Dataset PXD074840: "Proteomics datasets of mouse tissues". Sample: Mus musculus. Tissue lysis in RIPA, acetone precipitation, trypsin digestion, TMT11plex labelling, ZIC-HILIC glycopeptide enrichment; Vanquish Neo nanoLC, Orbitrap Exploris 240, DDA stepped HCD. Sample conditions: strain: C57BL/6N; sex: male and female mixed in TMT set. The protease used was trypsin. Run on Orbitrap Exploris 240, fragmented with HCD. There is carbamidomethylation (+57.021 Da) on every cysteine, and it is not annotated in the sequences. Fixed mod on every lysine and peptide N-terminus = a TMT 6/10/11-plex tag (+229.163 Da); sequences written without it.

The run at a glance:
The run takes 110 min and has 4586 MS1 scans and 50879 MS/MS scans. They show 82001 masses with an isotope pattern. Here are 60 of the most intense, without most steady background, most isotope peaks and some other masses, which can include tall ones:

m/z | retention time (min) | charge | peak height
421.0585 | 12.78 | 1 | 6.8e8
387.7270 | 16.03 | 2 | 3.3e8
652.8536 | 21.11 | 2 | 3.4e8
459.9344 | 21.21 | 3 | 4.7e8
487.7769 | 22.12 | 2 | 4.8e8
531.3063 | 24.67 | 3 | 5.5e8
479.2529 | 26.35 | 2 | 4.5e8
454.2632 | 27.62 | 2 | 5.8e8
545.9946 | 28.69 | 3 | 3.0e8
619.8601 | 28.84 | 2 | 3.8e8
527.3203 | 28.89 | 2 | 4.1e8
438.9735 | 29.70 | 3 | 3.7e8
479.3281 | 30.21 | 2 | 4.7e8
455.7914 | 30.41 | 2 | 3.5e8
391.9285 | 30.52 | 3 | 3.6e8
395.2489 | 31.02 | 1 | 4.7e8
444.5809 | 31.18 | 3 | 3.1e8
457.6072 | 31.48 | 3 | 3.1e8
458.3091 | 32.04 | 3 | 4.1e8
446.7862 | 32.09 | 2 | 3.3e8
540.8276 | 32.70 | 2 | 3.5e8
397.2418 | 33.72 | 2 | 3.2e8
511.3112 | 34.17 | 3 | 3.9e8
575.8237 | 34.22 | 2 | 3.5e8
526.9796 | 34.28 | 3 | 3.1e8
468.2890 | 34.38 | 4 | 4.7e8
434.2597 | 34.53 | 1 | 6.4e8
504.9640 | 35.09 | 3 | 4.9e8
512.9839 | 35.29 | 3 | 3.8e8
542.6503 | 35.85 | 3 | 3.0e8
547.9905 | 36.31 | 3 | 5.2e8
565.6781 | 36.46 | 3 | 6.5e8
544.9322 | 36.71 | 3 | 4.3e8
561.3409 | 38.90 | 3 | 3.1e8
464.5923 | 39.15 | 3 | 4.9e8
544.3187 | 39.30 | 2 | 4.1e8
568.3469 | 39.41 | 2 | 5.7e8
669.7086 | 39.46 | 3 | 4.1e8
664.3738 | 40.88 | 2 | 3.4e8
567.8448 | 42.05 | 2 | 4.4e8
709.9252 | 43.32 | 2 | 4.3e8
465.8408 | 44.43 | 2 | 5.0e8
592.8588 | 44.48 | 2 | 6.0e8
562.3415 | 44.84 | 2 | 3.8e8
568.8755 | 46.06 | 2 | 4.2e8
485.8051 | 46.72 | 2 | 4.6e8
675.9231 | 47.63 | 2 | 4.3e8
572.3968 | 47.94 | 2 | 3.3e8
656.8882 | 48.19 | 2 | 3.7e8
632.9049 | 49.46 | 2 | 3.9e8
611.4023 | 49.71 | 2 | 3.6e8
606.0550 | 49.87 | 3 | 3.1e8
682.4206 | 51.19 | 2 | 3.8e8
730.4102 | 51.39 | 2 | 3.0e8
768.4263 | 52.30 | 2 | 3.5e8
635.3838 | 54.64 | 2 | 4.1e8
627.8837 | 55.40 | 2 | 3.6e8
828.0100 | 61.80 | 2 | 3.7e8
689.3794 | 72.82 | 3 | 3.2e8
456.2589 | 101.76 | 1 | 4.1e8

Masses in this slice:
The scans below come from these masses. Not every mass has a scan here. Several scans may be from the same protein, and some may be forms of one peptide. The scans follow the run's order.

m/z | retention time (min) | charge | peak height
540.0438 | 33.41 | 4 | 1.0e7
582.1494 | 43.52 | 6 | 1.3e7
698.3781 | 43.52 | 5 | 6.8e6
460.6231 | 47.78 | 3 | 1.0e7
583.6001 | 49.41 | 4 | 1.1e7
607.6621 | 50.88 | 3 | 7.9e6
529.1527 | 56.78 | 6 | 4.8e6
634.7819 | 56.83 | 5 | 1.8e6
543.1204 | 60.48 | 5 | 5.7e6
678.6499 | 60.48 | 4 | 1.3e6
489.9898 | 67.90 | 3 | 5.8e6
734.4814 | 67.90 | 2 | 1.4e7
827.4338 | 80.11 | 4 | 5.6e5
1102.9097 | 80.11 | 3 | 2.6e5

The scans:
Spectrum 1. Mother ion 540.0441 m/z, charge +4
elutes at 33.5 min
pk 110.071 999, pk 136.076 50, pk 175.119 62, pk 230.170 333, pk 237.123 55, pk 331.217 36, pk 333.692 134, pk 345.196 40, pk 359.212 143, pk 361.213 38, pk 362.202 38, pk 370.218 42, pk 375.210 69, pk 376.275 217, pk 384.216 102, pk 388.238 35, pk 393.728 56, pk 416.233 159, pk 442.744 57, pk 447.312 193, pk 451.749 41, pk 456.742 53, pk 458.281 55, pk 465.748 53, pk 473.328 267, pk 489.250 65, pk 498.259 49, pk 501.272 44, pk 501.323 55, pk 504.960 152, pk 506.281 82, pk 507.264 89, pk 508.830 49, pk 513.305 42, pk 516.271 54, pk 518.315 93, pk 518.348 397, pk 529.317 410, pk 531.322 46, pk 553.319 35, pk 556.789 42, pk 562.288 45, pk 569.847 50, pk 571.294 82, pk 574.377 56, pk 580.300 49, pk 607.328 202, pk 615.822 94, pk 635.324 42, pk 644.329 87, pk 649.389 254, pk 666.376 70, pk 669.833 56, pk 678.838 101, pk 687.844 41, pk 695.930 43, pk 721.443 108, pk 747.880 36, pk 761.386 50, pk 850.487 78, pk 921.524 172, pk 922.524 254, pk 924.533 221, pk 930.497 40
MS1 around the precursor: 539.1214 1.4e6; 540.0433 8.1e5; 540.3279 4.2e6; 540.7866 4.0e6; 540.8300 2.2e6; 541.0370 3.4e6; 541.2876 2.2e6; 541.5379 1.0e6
ID: VETSDEEIKDLHQR
How sure: good, 90%
Protein: Epoxide hydrolase 1 (Ephx1, Q9D379)
Ion assignments: 175.119 (y1) | 553.319 (y4) | 513.305 (y6++) | 569.847 (y7++) | 458.281 (b2) | 761.386 (b5) | 110.071 (imm H) | 230.170 (cleaved tag)

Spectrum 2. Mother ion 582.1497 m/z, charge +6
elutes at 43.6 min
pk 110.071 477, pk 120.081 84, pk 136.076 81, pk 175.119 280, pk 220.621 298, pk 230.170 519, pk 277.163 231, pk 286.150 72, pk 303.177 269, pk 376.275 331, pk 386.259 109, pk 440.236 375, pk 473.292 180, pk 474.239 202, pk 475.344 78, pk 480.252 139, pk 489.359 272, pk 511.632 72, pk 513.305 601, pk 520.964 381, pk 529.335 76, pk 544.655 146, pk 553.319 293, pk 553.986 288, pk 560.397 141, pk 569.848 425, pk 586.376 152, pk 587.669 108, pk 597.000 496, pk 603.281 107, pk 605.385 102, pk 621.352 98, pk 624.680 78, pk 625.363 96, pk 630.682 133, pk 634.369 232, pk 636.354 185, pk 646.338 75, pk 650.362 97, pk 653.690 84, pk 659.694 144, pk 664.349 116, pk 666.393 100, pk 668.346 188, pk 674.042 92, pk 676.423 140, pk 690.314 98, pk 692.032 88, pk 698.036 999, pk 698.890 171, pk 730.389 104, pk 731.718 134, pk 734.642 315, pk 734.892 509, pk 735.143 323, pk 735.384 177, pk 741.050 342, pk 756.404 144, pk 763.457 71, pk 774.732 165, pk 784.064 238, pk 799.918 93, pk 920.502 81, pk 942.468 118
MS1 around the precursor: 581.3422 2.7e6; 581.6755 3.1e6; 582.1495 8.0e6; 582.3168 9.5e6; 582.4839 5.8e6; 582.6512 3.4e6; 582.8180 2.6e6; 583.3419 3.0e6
Compared with scan 1, this peptide measures about 1330.71 Da heavier. Shared peaks include scan 1's y1, y4, y6++ and y7++.
ID: EDESIRPFKVETSDEEIKDLHQR
How sure: firm, 99%
Protein: Epoxide hydrolase 1 (Ephx1, Q9D379)
Ion assignments: 175.119 (y1) | 303.177 (y2) | 440.236 (y3) | 220.621 (y3++) | 553.319 (y4) | 277.163 (y4++) | 668.346 (y5) | 513.305 (y6++) | 569.848 (y7++) | 634.369 (y8++) | 698.890 (y9++) | 756.404 (y10++) | 799.918 (y11++) | 474.239 (b2) | 603.281 (b3) | 690.314 (b4) | 480.252 (b6++) | 520.964 (b9+++) | 553.986 (b10+++) | 597.000 (b11+++) | 630.682 (b12+++) | 659.694 (b13+++) | 698.036 (b14+++) | 741.050 (b15+++) | 784.064 (b16+++) | 286.150 (y2-NH3) | 625.363 (y8-H2O++) | 942.468 (b6-NH3) | 473.292 (int. KD) | 586.376 (int. KVE) | 110.071 (imm H) | 120.081 (imm F) | 230.170 (cleaved tag)

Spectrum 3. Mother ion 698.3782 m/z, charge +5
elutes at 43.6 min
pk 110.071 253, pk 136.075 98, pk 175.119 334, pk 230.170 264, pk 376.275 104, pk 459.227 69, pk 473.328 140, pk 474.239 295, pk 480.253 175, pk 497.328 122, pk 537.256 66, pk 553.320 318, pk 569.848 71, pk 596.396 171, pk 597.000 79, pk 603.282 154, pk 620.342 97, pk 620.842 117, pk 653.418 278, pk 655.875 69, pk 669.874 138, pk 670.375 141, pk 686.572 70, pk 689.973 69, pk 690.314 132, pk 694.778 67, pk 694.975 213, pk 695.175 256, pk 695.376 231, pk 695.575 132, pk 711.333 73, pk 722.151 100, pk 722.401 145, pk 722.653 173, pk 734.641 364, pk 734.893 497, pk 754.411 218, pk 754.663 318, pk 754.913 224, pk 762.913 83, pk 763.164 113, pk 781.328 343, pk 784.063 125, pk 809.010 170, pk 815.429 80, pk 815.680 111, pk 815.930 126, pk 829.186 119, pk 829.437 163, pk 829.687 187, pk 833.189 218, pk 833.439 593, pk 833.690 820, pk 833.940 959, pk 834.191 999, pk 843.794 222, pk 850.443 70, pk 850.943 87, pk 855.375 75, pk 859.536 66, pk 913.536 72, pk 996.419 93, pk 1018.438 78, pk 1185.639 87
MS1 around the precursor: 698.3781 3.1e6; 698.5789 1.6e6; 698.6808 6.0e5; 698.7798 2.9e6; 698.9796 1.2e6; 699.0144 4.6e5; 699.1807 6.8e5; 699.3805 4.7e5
The same neutral mass as scan 2, at another charge and at about the same time. Shared peaks include scan 2's b3, b4, b6++, b11+++, b16+++, y1, y4 and y7++.
ID: EDESIRPFKVETSDEEIKDLHQR
How sure: good, 90%
Protein: Epoxide hydrolase 1 (Ephx1, Q9D379)
Ion assignments: 175.119 (y1) | 553.320 (y4) | 569.848 (y7++) | 850.443 (y12++) | 843.794 (y17+++) | 474.239 (b2) | 603.282 (b3) | 690.314 (b4) | 480.253 (b6++) | 597.000 (b11+++) | 784.063 (b16+++) | 694.778 (prec-H2O^5) | 694.975 (prec-NH3^5) | 110.071 (imm H) | 230.170 (cleaved tag) | 695.175 (prec-NH3^5 isotope) | 695.376 (prec-NH3^5 2nd isotope) | 695.575 (prec-NH3^5 3rd isotope) | 850.943 (y12++ isotope)

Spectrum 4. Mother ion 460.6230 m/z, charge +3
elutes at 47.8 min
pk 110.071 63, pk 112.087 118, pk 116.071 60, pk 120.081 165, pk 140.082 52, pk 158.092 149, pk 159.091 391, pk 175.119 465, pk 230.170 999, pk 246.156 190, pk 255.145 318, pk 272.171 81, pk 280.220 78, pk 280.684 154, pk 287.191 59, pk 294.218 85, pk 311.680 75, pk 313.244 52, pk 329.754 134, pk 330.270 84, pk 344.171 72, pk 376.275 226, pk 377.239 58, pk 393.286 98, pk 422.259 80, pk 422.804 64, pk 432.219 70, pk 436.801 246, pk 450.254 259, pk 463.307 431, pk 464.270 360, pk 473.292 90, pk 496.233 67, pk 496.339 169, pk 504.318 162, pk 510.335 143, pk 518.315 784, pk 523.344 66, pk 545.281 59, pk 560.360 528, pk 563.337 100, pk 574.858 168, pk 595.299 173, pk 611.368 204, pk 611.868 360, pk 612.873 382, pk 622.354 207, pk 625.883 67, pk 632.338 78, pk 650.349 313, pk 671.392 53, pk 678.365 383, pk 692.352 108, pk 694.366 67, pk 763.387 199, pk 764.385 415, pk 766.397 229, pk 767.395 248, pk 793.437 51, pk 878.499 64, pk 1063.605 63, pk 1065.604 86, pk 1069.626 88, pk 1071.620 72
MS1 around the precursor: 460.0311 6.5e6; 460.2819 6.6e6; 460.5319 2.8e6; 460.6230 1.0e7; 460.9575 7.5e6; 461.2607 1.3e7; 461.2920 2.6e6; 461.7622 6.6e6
ID: KVVSFWR
How sure: firm, 99%
Protein: Epoxide hydrolase 1 (Ephx1, Q9D379)
Ion assignments: 175.119 (y1) | 595.299 (y4) | 694.366 (y5) | 793.437 (y6) | 294.218 (b1++) | 393.286 (b3++) | 436.801 (b4++) | 510.335 (b5++) | 158.092 (y1-NH3) | 344.171 (y2-NH3) | 112.087 (imm R-NH3) | 120.081 (imm F) | 159.091 (imm W) | 230.170 (cleaved tag)

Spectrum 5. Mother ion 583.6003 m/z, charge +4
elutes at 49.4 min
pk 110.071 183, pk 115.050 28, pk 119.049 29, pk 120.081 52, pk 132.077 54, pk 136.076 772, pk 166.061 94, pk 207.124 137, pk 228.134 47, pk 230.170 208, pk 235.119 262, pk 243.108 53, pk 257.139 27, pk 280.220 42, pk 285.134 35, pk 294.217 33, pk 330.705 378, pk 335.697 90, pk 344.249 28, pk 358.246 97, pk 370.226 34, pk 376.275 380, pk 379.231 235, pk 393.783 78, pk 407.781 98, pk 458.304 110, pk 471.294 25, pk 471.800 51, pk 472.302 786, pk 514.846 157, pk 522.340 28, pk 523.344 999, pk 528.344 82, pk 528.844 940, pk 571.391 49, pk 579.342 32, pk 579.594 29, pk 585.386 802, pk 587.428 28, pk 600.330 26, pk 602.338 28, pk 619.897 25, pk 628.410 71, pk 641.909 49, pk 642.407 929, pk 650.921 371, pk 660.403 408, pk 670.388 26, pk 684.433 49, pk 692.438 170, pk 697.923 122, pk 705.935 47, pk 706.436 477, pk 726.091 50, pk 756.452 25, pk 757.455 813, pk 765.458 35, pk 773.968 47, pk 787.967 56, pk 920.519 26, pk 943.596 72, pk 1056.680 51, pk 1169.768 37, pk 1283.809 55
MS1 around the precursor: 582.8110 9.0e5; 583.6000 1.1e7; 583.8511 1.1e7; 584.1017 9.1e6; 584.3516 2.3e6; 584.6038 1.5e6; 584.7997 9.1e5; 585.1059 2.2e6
ID: KQVEILNQYPHFK
How sure: firm, 99%
Protein: Epoxide hydrolase 1 (Ephx1, Q9D379)
Ion assignments: 376.275 (y1) | 523.344 (y2) | 660.403 (y3) | 330.705 (y3++) | 757.455 (y4) | 379.231 (y4++) | 920.519 (y5) | 587.428 (b1) | 294.217 (b1++) | 358.246 (b2++) | 407.781 (b3++) | 943.596 (b4) | 472.302 (b4++) | 1056.680 (b5) | 528.844 (b5++) | 1169.768 (b6) | 585.386 (b6++) | 1283.809 (b7) | 642.407 (b7++) | 706.436 (b8++) | 787.967 (b9++) | 697.923 (b8-NH3++) | 579.342 (prec-NH3++++) | 207.124 (int. PH-CO) | 228.134 (int. QV) | 235.119 (int. PH) | 243.108 (int. NQ) | 257.139 (int. HF-CO) | 285.134 (int. HF) | 110.071 (imm H) | 120.081 (imm F) | 136.076 (imm Y) | 230.170 (cleaved tag) | 579.594 (prec-NH3++++ isotope)

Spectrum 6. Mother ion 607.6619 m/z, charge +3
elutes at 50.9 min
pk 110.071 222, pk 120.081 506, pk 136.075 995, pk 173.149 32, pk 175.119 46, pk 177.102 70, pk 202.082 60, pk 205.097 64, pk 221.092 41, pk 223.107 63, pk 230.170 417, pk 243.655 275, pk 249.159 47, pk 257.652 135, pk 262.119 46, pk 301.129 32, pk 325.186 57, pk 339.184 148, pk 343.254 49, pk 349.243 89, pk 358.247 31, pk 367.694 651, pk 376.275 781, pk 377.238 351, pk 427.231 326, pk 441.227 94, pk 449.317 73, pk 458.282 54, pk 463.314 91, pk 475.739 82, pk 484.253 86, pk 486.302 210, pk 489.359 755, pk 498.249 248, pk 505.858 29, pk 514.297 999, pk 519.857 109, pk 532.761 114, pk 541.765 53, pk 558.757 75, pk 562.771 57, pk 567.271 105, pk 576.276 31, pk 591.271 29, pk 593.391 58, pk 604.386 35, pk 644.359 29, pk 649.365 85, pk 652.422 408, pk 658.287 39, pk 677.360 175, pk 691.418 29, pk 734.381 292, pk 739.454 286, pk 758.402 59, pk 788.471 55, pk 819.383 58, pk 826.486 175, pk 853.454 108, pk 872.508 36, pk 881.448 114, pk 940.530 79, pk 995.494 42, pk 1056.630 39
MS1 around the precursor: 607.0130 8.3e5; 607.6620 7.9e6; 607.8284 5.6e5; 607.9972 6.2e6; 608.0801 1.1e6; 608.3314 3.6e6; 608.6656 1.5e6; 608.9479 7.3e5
ID: FHYGFNSSYLK
How sure: firm, 99%
Protein: Epoxide hydrolase 1 (Ephx1, Q9D379)
Ion assignments: 376.275 (y1) | 489.359 (y2) | 652.422 (y3) | 739.454 (y4) | 826.486 (y5) | 940.530 (y6) | 377.238 (b1) | 514.297 (b2) | 257.652 (b2++) | 677.360 (b3) | 339.184 (b3++) | 734.381 (b4) | 367.694 (b4++) | 881.448 (b5) | 441.227 (b5++) | 995.494 (b6) | 498.249 (b6++) | 541.765 (b7++) | 532.761 (b7-H2O++) | 576.276 (b8-H2O++) | 349.243 (a1) | 486.302 (a2) | 649.365 (a3) | 853.454 (a5) | 177.102 (int. GF-CO) | 202.082 (int. NS) | 205.097 (int. GF) | 221.092 (int. YG) | 262.119 (int. FN) | 301.129 (int. HY) | 110.071 (imm H) | 120.081 (imm F) | 136.075 (imm Y) | 230.170 (cleaved tag)

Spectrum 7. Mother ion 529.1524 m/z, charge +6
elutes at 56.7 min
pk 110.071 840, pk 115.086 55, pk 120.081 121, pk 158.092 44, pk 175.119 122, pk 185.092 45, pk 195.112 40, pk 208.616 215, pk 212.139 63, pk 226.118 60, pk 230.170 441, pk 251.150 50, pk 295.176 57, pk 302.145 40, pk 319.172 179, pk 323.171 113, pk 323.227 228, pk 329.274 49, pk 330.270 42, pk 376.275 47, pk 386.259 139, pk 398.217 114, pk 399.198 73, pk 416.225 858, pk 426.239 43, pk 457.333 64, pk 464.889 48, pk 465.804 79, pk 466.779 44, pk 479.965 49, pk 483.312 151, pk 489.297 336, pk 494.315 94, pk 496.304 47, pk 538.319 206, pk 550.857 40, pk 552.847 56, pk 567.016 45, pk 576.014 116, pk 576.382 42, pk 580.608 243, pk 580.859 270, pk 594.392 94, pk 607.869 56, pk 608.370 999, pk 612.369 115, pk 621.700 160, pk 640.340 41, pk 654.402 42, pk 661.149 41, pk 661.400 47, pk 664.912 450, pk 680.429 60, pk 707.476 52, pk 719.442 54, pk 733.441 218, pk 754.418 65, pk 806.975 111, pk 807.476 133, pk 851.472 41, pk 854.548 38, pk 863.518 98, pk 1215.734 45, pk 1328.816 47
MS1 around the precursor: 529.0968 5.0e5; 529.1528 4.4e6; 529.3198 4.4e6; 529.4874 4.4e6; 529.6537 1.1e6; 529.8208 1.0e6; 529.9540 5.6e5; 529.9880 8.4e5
ID: TKIEGLDIHFIHVKPPQLPSGR
How sure: firm, 99%
Protein: Epoxide hydrolase 1 (Ephx1, Q9D379)
Ion assignments: 175.119 (y1) | 319.172 (y3) | 416.225 (y4) | 208.616 (y4++) | 754.418 (y7) | 851.472 (y8) | 426.239 (y8++) | 654.402 (y10++) | 465.804 (b4++) | 494.315 (b5++) | 550.857 (b6++) | 1215.734 (b7) | 608.370 (b7++) | 1328.816 (b8) | 664.912 (b8++) | 733.441 (b9++) | 489.297 (b9+++) | 806.975 (b10++) | 538.319 (b10+++) | 863.518 (b11++) | 576.014 (b11+++) | 621.700 (b12+++) | 158.092 (y1-NH3) | 302.145 (y3-NH3) | 398.217 (y4-H2O) | 399.198 (y4-NH3) | 640.340 (y6-NH3) | 185.092 (int. PS) | 195.112 (int. PP) | 226.118 (int. PQ) | 251.150 (int. IH) | 323.171 (int. PPQ) | 457.333 (int. VK) | 594.392 (int. HVK) | 680.429 (int. KPPQ) | 707.476 (int. IHVK) | 110.071 (imm H) | 120.081 (imm F) | 230.170 (cleaved tag) | 807.476 (b10++ isotope)

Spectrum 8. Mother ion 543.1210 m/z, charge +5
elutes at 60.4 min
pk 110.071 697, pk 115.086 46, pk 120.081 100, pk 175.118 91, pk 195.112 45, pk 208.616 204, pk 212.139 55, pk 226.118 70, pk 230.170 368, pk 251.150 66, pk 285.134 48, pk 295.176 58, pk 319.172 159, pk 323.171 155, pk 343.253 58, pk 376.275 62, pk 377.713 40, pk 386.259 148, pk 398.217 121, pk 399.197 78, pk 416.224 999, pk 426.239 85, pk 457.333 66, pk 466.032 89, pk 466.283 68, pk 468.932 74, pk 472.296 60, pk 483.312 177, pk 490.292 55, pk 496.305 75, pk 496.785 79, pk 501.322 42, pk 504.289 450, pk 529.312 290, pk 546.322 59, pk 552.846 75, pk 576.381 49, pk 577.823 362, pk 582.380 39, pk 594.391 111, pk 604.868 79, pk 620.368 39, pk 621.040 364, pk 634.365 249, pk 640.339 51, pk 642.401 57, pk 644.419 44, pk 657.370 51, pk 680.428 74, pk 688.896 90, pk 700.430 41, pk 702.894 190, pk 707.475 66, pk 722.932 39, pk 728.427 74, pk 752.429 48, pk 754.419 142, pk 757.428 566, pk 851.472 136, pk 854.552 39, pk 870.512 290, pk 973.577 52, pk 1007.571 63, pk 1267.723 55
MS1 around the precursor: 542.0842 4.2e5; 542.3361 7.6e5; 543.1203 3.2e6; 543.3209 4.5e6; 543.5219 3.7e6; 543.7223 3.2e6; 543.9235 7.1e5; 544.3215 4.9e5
Compared with scan 7, the neutral mass is about 458.30 Da lighter. Recurring here: scan 7's y1, y3, y4, y4++, y7, y8 and y8++. Shifted by that mass, divided by the ion's charge: scan 7's b7 to 757.428 (b5 here), b8 to 870.512 (b6 here), b9++ to 504.289 (b7++ here), b10++ to 577.823 (b8++ here), b11++ to 634.365 (b9++ here).
ID: IEGLDIHFIHVKPPQLPSGR
How sure: firm, 99%
Protein: Epoxide hydrolase 1 (Ephx1, Q9D379)
Ion assignments: 175.118 (y1) | 319.172 (y3) | 416.224 (y4) | 208.616 (y4++) | 657.370 (y6) | 754.419 (y7) | 377.713 (y7++) | 851.472 (y8) | 426.239 (y8++) | 604.868 (y9++) | 722.932 (y11++) | 343.253 (b1) | 472.296 (b2) | 529.312 (b3) | 642.401 (b4) | 757.428 (b5) | 870.512 (b6) | 1007.571 (b7) | 504.289 (b7++) | 577.823 (b8++) | 1267.723 (b9) | 634.365 (b9++) | 702.894 (b10++) | 468.932 (b10+++) | 752.429 (b11++) | 621.040 (b12+++) | 728.427 (b15+++) | 398.217 (y4-H2O) | 399.197 (y4-NH3) | 640.339 (y6-NH3) | 501.322 (a3) | 195.112 (int. PP) | 226.118 (int. PQ) | 251.150 (int. IH) | 285.134 (int. HF) | 323.171 (int. PPQ) | 457.333 (int. VK) | 594.391 (int. HVK) | 680.428 (int. KPPQ) | 707.475 (int. IHVK) | 110.071 (imm H) | 120.081 (imm F) | 230.170 (cleaved tag)

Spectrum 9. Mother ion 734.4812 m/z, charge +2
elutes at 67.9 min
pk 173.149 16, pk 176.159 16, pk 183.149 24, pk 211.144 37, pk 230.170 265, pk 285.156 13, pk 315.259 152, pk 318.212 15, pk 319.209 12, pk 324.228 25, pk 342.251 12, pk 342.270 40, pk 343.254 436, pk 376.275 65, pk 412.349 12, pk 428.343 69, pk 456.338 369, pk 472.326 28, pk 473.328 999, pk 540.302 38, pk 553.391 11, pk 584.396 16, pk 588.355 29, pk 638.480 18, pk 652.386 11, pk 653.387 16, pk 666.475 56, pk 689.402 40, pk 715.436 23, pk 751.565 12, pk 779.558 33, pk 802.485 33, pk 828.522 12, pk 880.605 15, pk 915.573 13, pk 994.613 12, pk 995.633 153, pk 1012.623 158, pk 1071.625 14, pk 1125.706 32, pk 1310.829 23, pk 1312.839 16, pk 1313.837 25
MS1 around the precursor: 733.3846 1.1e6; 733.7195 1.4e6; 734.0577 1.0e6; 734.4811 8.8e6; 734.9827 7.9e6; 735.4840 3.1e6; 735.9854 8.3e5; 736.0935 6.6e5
ID: IIPLLTDPK
How sure: firm, 99%
Protein: Epoxide hydrolase 1 (Ephx1, Q9D379)
Ion assignments: 376.275 (y1) | 473.328 (y2) | 588.355 (y3) | 689.402 (y4) | 802.485 (y5) | 915.573 (y6) | 1012.623 (y7) | 1125.706 (y8) | 343.254 (b1) | 456.338 (b2) | 553.391 (b3) | 666.475 (b4) | 779.558 (b5) | 880.605 (b6) | 995.633 (b7) | 994.613 (y7-H2O) | 315.259 (a1) | 428.343 (a2) | 638.480 (a4) | 751.565 (a5) | 183.149 (int. IP-CO) | 211.144 (int. IP) | 324.228 (int. IPL) | 540.302 (int. PLLTD) | 230.170 (cleaved tag)
Probably mixed in: IQLMIVCCSPDFEK (3+, m/z 733.39): 584.396 (b3) | 652.386 (y3) | 715.436 (b4) | 828.522 (b5)

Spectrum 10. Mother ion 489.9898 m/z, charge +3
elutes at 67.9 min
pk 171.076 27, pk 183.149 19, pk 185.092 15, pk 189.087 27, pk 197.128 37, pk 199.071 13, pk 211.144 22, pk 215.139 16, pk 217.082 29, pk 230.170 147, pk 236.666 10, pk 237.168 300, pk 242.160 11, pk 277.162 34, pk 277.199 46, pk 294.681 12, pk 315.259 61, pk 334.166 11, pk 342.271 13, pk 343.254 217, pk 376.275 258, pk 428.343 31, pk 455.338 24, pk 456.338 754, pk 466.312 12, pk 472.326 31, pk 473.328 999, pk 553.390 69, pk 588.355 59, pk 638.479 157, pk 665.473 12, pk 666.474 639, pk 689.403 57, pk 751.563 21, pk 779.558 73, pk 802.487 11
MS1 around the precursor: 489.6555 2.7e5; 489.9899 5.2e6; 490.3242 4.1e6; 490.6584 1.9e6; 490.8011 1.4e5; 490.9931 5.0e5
Same neutral mass as scan 9, in a different charge state and at about the same time. The peaks in common include scan 9's b3, b4, b5, y1, y2, y3, y4 and y5.
ID: IIPLLTDPK
How sure: firm, 99%
Protein: Epoxide hydrolase 1 (Ephx1, Q9D379)
Ion assignments: 376.275 (y1) | 473.328 (y2) | 237.168 (y2++) | 588.355 (y3) | 294.681 (y3++) | 689.403 (y4) | 802.487 (y5) | 343.254 (b1) | 456.338 (b2) | 553.390 (b3) | 666.474 (b4) | 779.558 (b5) | 315.259 (a1) | 428.343 (a2) | 638.479 (a4) | 751.563 (a5) | 183.149 (int. IP-CO) | 189.087 (int. TD-CO) | 197.128 (int. LT-H2O) | 199.071 (int. TD-H2O) | 211.144 (int. IP) | 215.139 (int. LT) | 217.082 (int. TD) | 230.170 (cleaved tag)

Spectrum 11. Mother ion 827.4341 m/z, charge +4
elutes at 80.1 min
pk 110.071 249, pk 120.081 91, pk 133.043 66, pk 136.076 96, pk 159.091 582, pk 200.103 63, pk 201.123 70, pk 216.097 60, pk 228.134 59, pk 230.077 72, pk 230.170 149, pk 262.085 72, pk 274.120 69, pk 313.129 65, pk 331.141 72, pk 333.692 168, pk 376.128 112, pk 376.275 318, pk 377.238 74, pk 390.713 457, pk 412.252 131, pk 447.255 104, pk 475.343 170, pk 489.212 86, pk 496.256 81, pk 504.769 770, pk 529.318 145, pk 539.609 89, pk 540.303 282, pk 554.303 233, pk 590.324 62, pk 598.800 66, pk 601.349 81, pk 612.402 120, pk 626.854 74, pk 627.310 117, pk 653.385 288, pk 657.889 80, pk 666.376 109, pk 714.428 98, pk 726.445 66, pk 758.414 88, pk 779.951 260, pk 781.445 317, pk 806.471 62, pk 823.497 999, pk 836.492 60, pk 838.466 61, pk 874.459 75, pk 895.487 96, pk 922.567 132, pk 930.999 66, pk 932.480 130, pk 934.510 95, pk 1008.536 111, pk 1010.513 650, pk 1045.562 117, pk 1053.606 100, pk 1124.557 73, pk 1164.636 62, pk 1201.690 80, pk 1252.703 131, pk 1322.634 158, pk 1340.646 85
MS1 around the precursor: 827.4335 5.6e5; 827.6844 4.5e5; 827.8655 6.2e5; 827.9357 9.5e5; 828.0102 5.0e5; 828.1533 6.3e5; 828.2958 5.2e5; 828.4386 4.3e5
ID: FYIQGGDWGSLICTNIAQMVPNHVK
How sure: firm, 99%
Protein: Epoxide hydrolase 1 (Ephx1, Q9D379)
Ion assignments: 376.275 (y1) | 475.343 (y2) | 612.402 (y3) | 726.445 (y4) | 823.497 (y5) | 412.252 (y5++) | 922.567 (y6) | 1053.606 (y7) | 1252.703 (y9) | 626.854 (y9++) | 377.238 (b1) | 540.303 (b2) | 653.385 (b3) | 781.445 (b4) | 838.466 (b5) | 895.487 (b6) | 1010.513 (b7) | 1340.646 (b10) | 806.471 (y5-NH3) | 1164.636 (y8-NH3) | 1322.634 (b10-H2O) | 200.103 (int. AQ) | 201.123 (int. SL) | 216.097 (int. TN) | 228.134 (int. NI) | 230.077 (int. GGD) | 262.085 (int. CT) | 274.120 (int. IC) | 313.129 (int. WGS-H2O) | 331.141 (int. WGS) | 376.128 (int. CTN) | 489.212 (int. ICTN) | 110.071 (imm H) | 120.081 (imm F) | 133.043 (imm C(cam)) | 136.076 (imm Y) | 159.091 (imm W) | 230.170 (cleaved tag)

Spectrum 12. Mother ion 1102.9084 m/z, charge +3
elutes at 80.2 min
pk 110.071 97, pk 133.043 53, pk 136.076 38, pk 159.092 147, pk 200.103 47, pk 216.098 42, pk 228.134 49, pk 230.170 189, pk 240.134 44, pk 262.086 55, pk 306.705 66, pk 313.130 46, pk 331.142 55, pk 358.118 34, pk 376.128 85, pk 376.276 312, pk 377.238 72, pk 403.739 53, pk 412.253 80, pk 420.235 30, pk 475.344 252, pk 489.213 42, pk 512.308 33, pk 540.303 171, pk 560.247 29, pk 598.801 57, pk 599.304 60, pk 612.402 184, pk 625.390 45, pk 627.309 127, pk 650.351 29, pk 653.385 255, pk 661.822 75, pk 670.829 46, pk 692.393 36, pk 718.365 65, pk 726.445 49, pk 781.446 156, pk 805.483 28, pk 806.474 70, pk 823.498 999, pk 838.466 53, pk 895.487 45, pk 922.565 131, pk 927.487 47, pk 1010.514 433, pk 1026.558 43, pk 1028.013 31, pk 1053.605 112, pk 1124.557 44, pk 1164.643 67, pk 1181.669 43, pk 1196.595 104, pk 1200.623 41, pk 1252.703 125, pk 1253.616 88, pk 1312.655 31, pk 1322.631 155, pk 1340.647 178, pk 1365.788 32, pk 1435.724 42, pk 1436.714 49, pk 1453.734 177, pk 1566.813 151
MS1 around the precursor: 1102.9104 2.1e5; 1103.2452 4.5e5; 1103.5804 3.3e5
The same neutral mass as scan 11, at another charge and at about the same time. Recurring here: scan 11's y2, y3, y4, y5, y5++, y6, y7 and y9.
ID: FYIQGGDWGSLICTNIAQMVPNHVK
How sure: firm, 99%
Protein: Epoxide hydrolase 1 (Ephx1, Q9D379)
Ion assignments: 376.276 (y1) | 475.344 (y2) | 612.402 (y3) | 306.705 (y3++) | 726.445 (y4) | 823.498 (y5) | 412.253 (y5++) | 922.565 (y6) | 1053.605 (y7) | 1181.669 (y8) | 1252.703 (y9) | 1365.788 (y10) | 377.238 (b1) | 540.303 (b2) | 653.385 (b3) | 781.446 (b4) | 838.466 (b5) | 895.487 (b6) | 1010.514 (b7) | 1196.595 (b8) | 1253.616 (b9) | 1340.647 (b10) | 1453.734 (b11) | 1566.813 (b12) | 806.474 (y5-NH3) | 403.739 (y5-NH3++) | 1164.643 (y8-NH3) | 1322.631 (b10-H2O) | 1435.724 (b11-H2O) | 1436.714 (b11-NH3) | 512.308 (a2) | 625.390 (a3) | 1312.655 (a10) | 200.103 (int. AQ) | 216.098 (int. TN) | 228.134 (int. NI) | 262.086 (int. CT) | 313.130 (int. WGS-H2O) | 331.142 (int. WGS) | 358.118 (int. CTN-H2O) | 376.128 (int. CTN) | 489.213 (int. ICTN) | 110.071 (imm H) | 133.043 (imm C(cam)) | 136.076 (imm Y) | 159.092 (imm W) | 230.170 (cleaved tag)

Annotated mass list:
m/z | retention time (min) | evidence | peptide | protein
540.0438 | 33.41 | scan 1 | VETSDEEIKDLHQR | Ephx1
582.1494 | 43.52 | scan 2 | EDESIRPFKVETSDEEIKDLHQR | Ephx1
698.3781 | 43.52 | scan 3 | EDESIRPFKVETSDEEIKDLHQR | Ephx1
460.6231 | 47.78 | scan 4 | KVVSFWR | Ephx1
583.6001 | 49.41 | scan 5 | KQVEILNQYPHFK | Ephx1
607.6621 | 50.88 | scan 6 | FHYGFNSSYLK | Ephx1
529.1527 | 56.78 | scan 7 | TKIEGLDIHFIHVKPPQLPSGR | Ephx1
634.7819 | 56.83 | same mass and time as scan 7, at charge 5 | TKIEGLDIHFIHVKPPQLPSGR | Ephx1
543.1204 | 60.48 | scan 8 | IEGLDIHFIHVKPPQLPSGR | Ephx1
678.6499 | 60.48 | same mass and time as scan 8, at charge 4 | IEGLDIHFIHVKPPQLPSGR | Ephx1
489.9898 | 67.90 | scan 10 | IIPLLTDPK | Ephx1
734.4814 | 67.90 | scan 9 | IIPLLTDPK | Ephx1
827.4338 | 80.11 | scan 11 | FYIQGGDWGSLICTNIAQMVPNHVK | Ephx1
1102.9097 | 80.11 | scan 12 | FYIQGGDWGSLICTNIAQMVPNHVK | Ephx1

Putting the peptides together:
- Scans 1, 2, 3, 4, 5, 6, 7, 8, 9, 10, 11 and 12: 9 peptides of Epoxide hydrolase 1 (Ephx1, Q9D379). These scans cover residues 44-66, 81-98, 105-139, 160-168 and 220-244 of its 455 residues.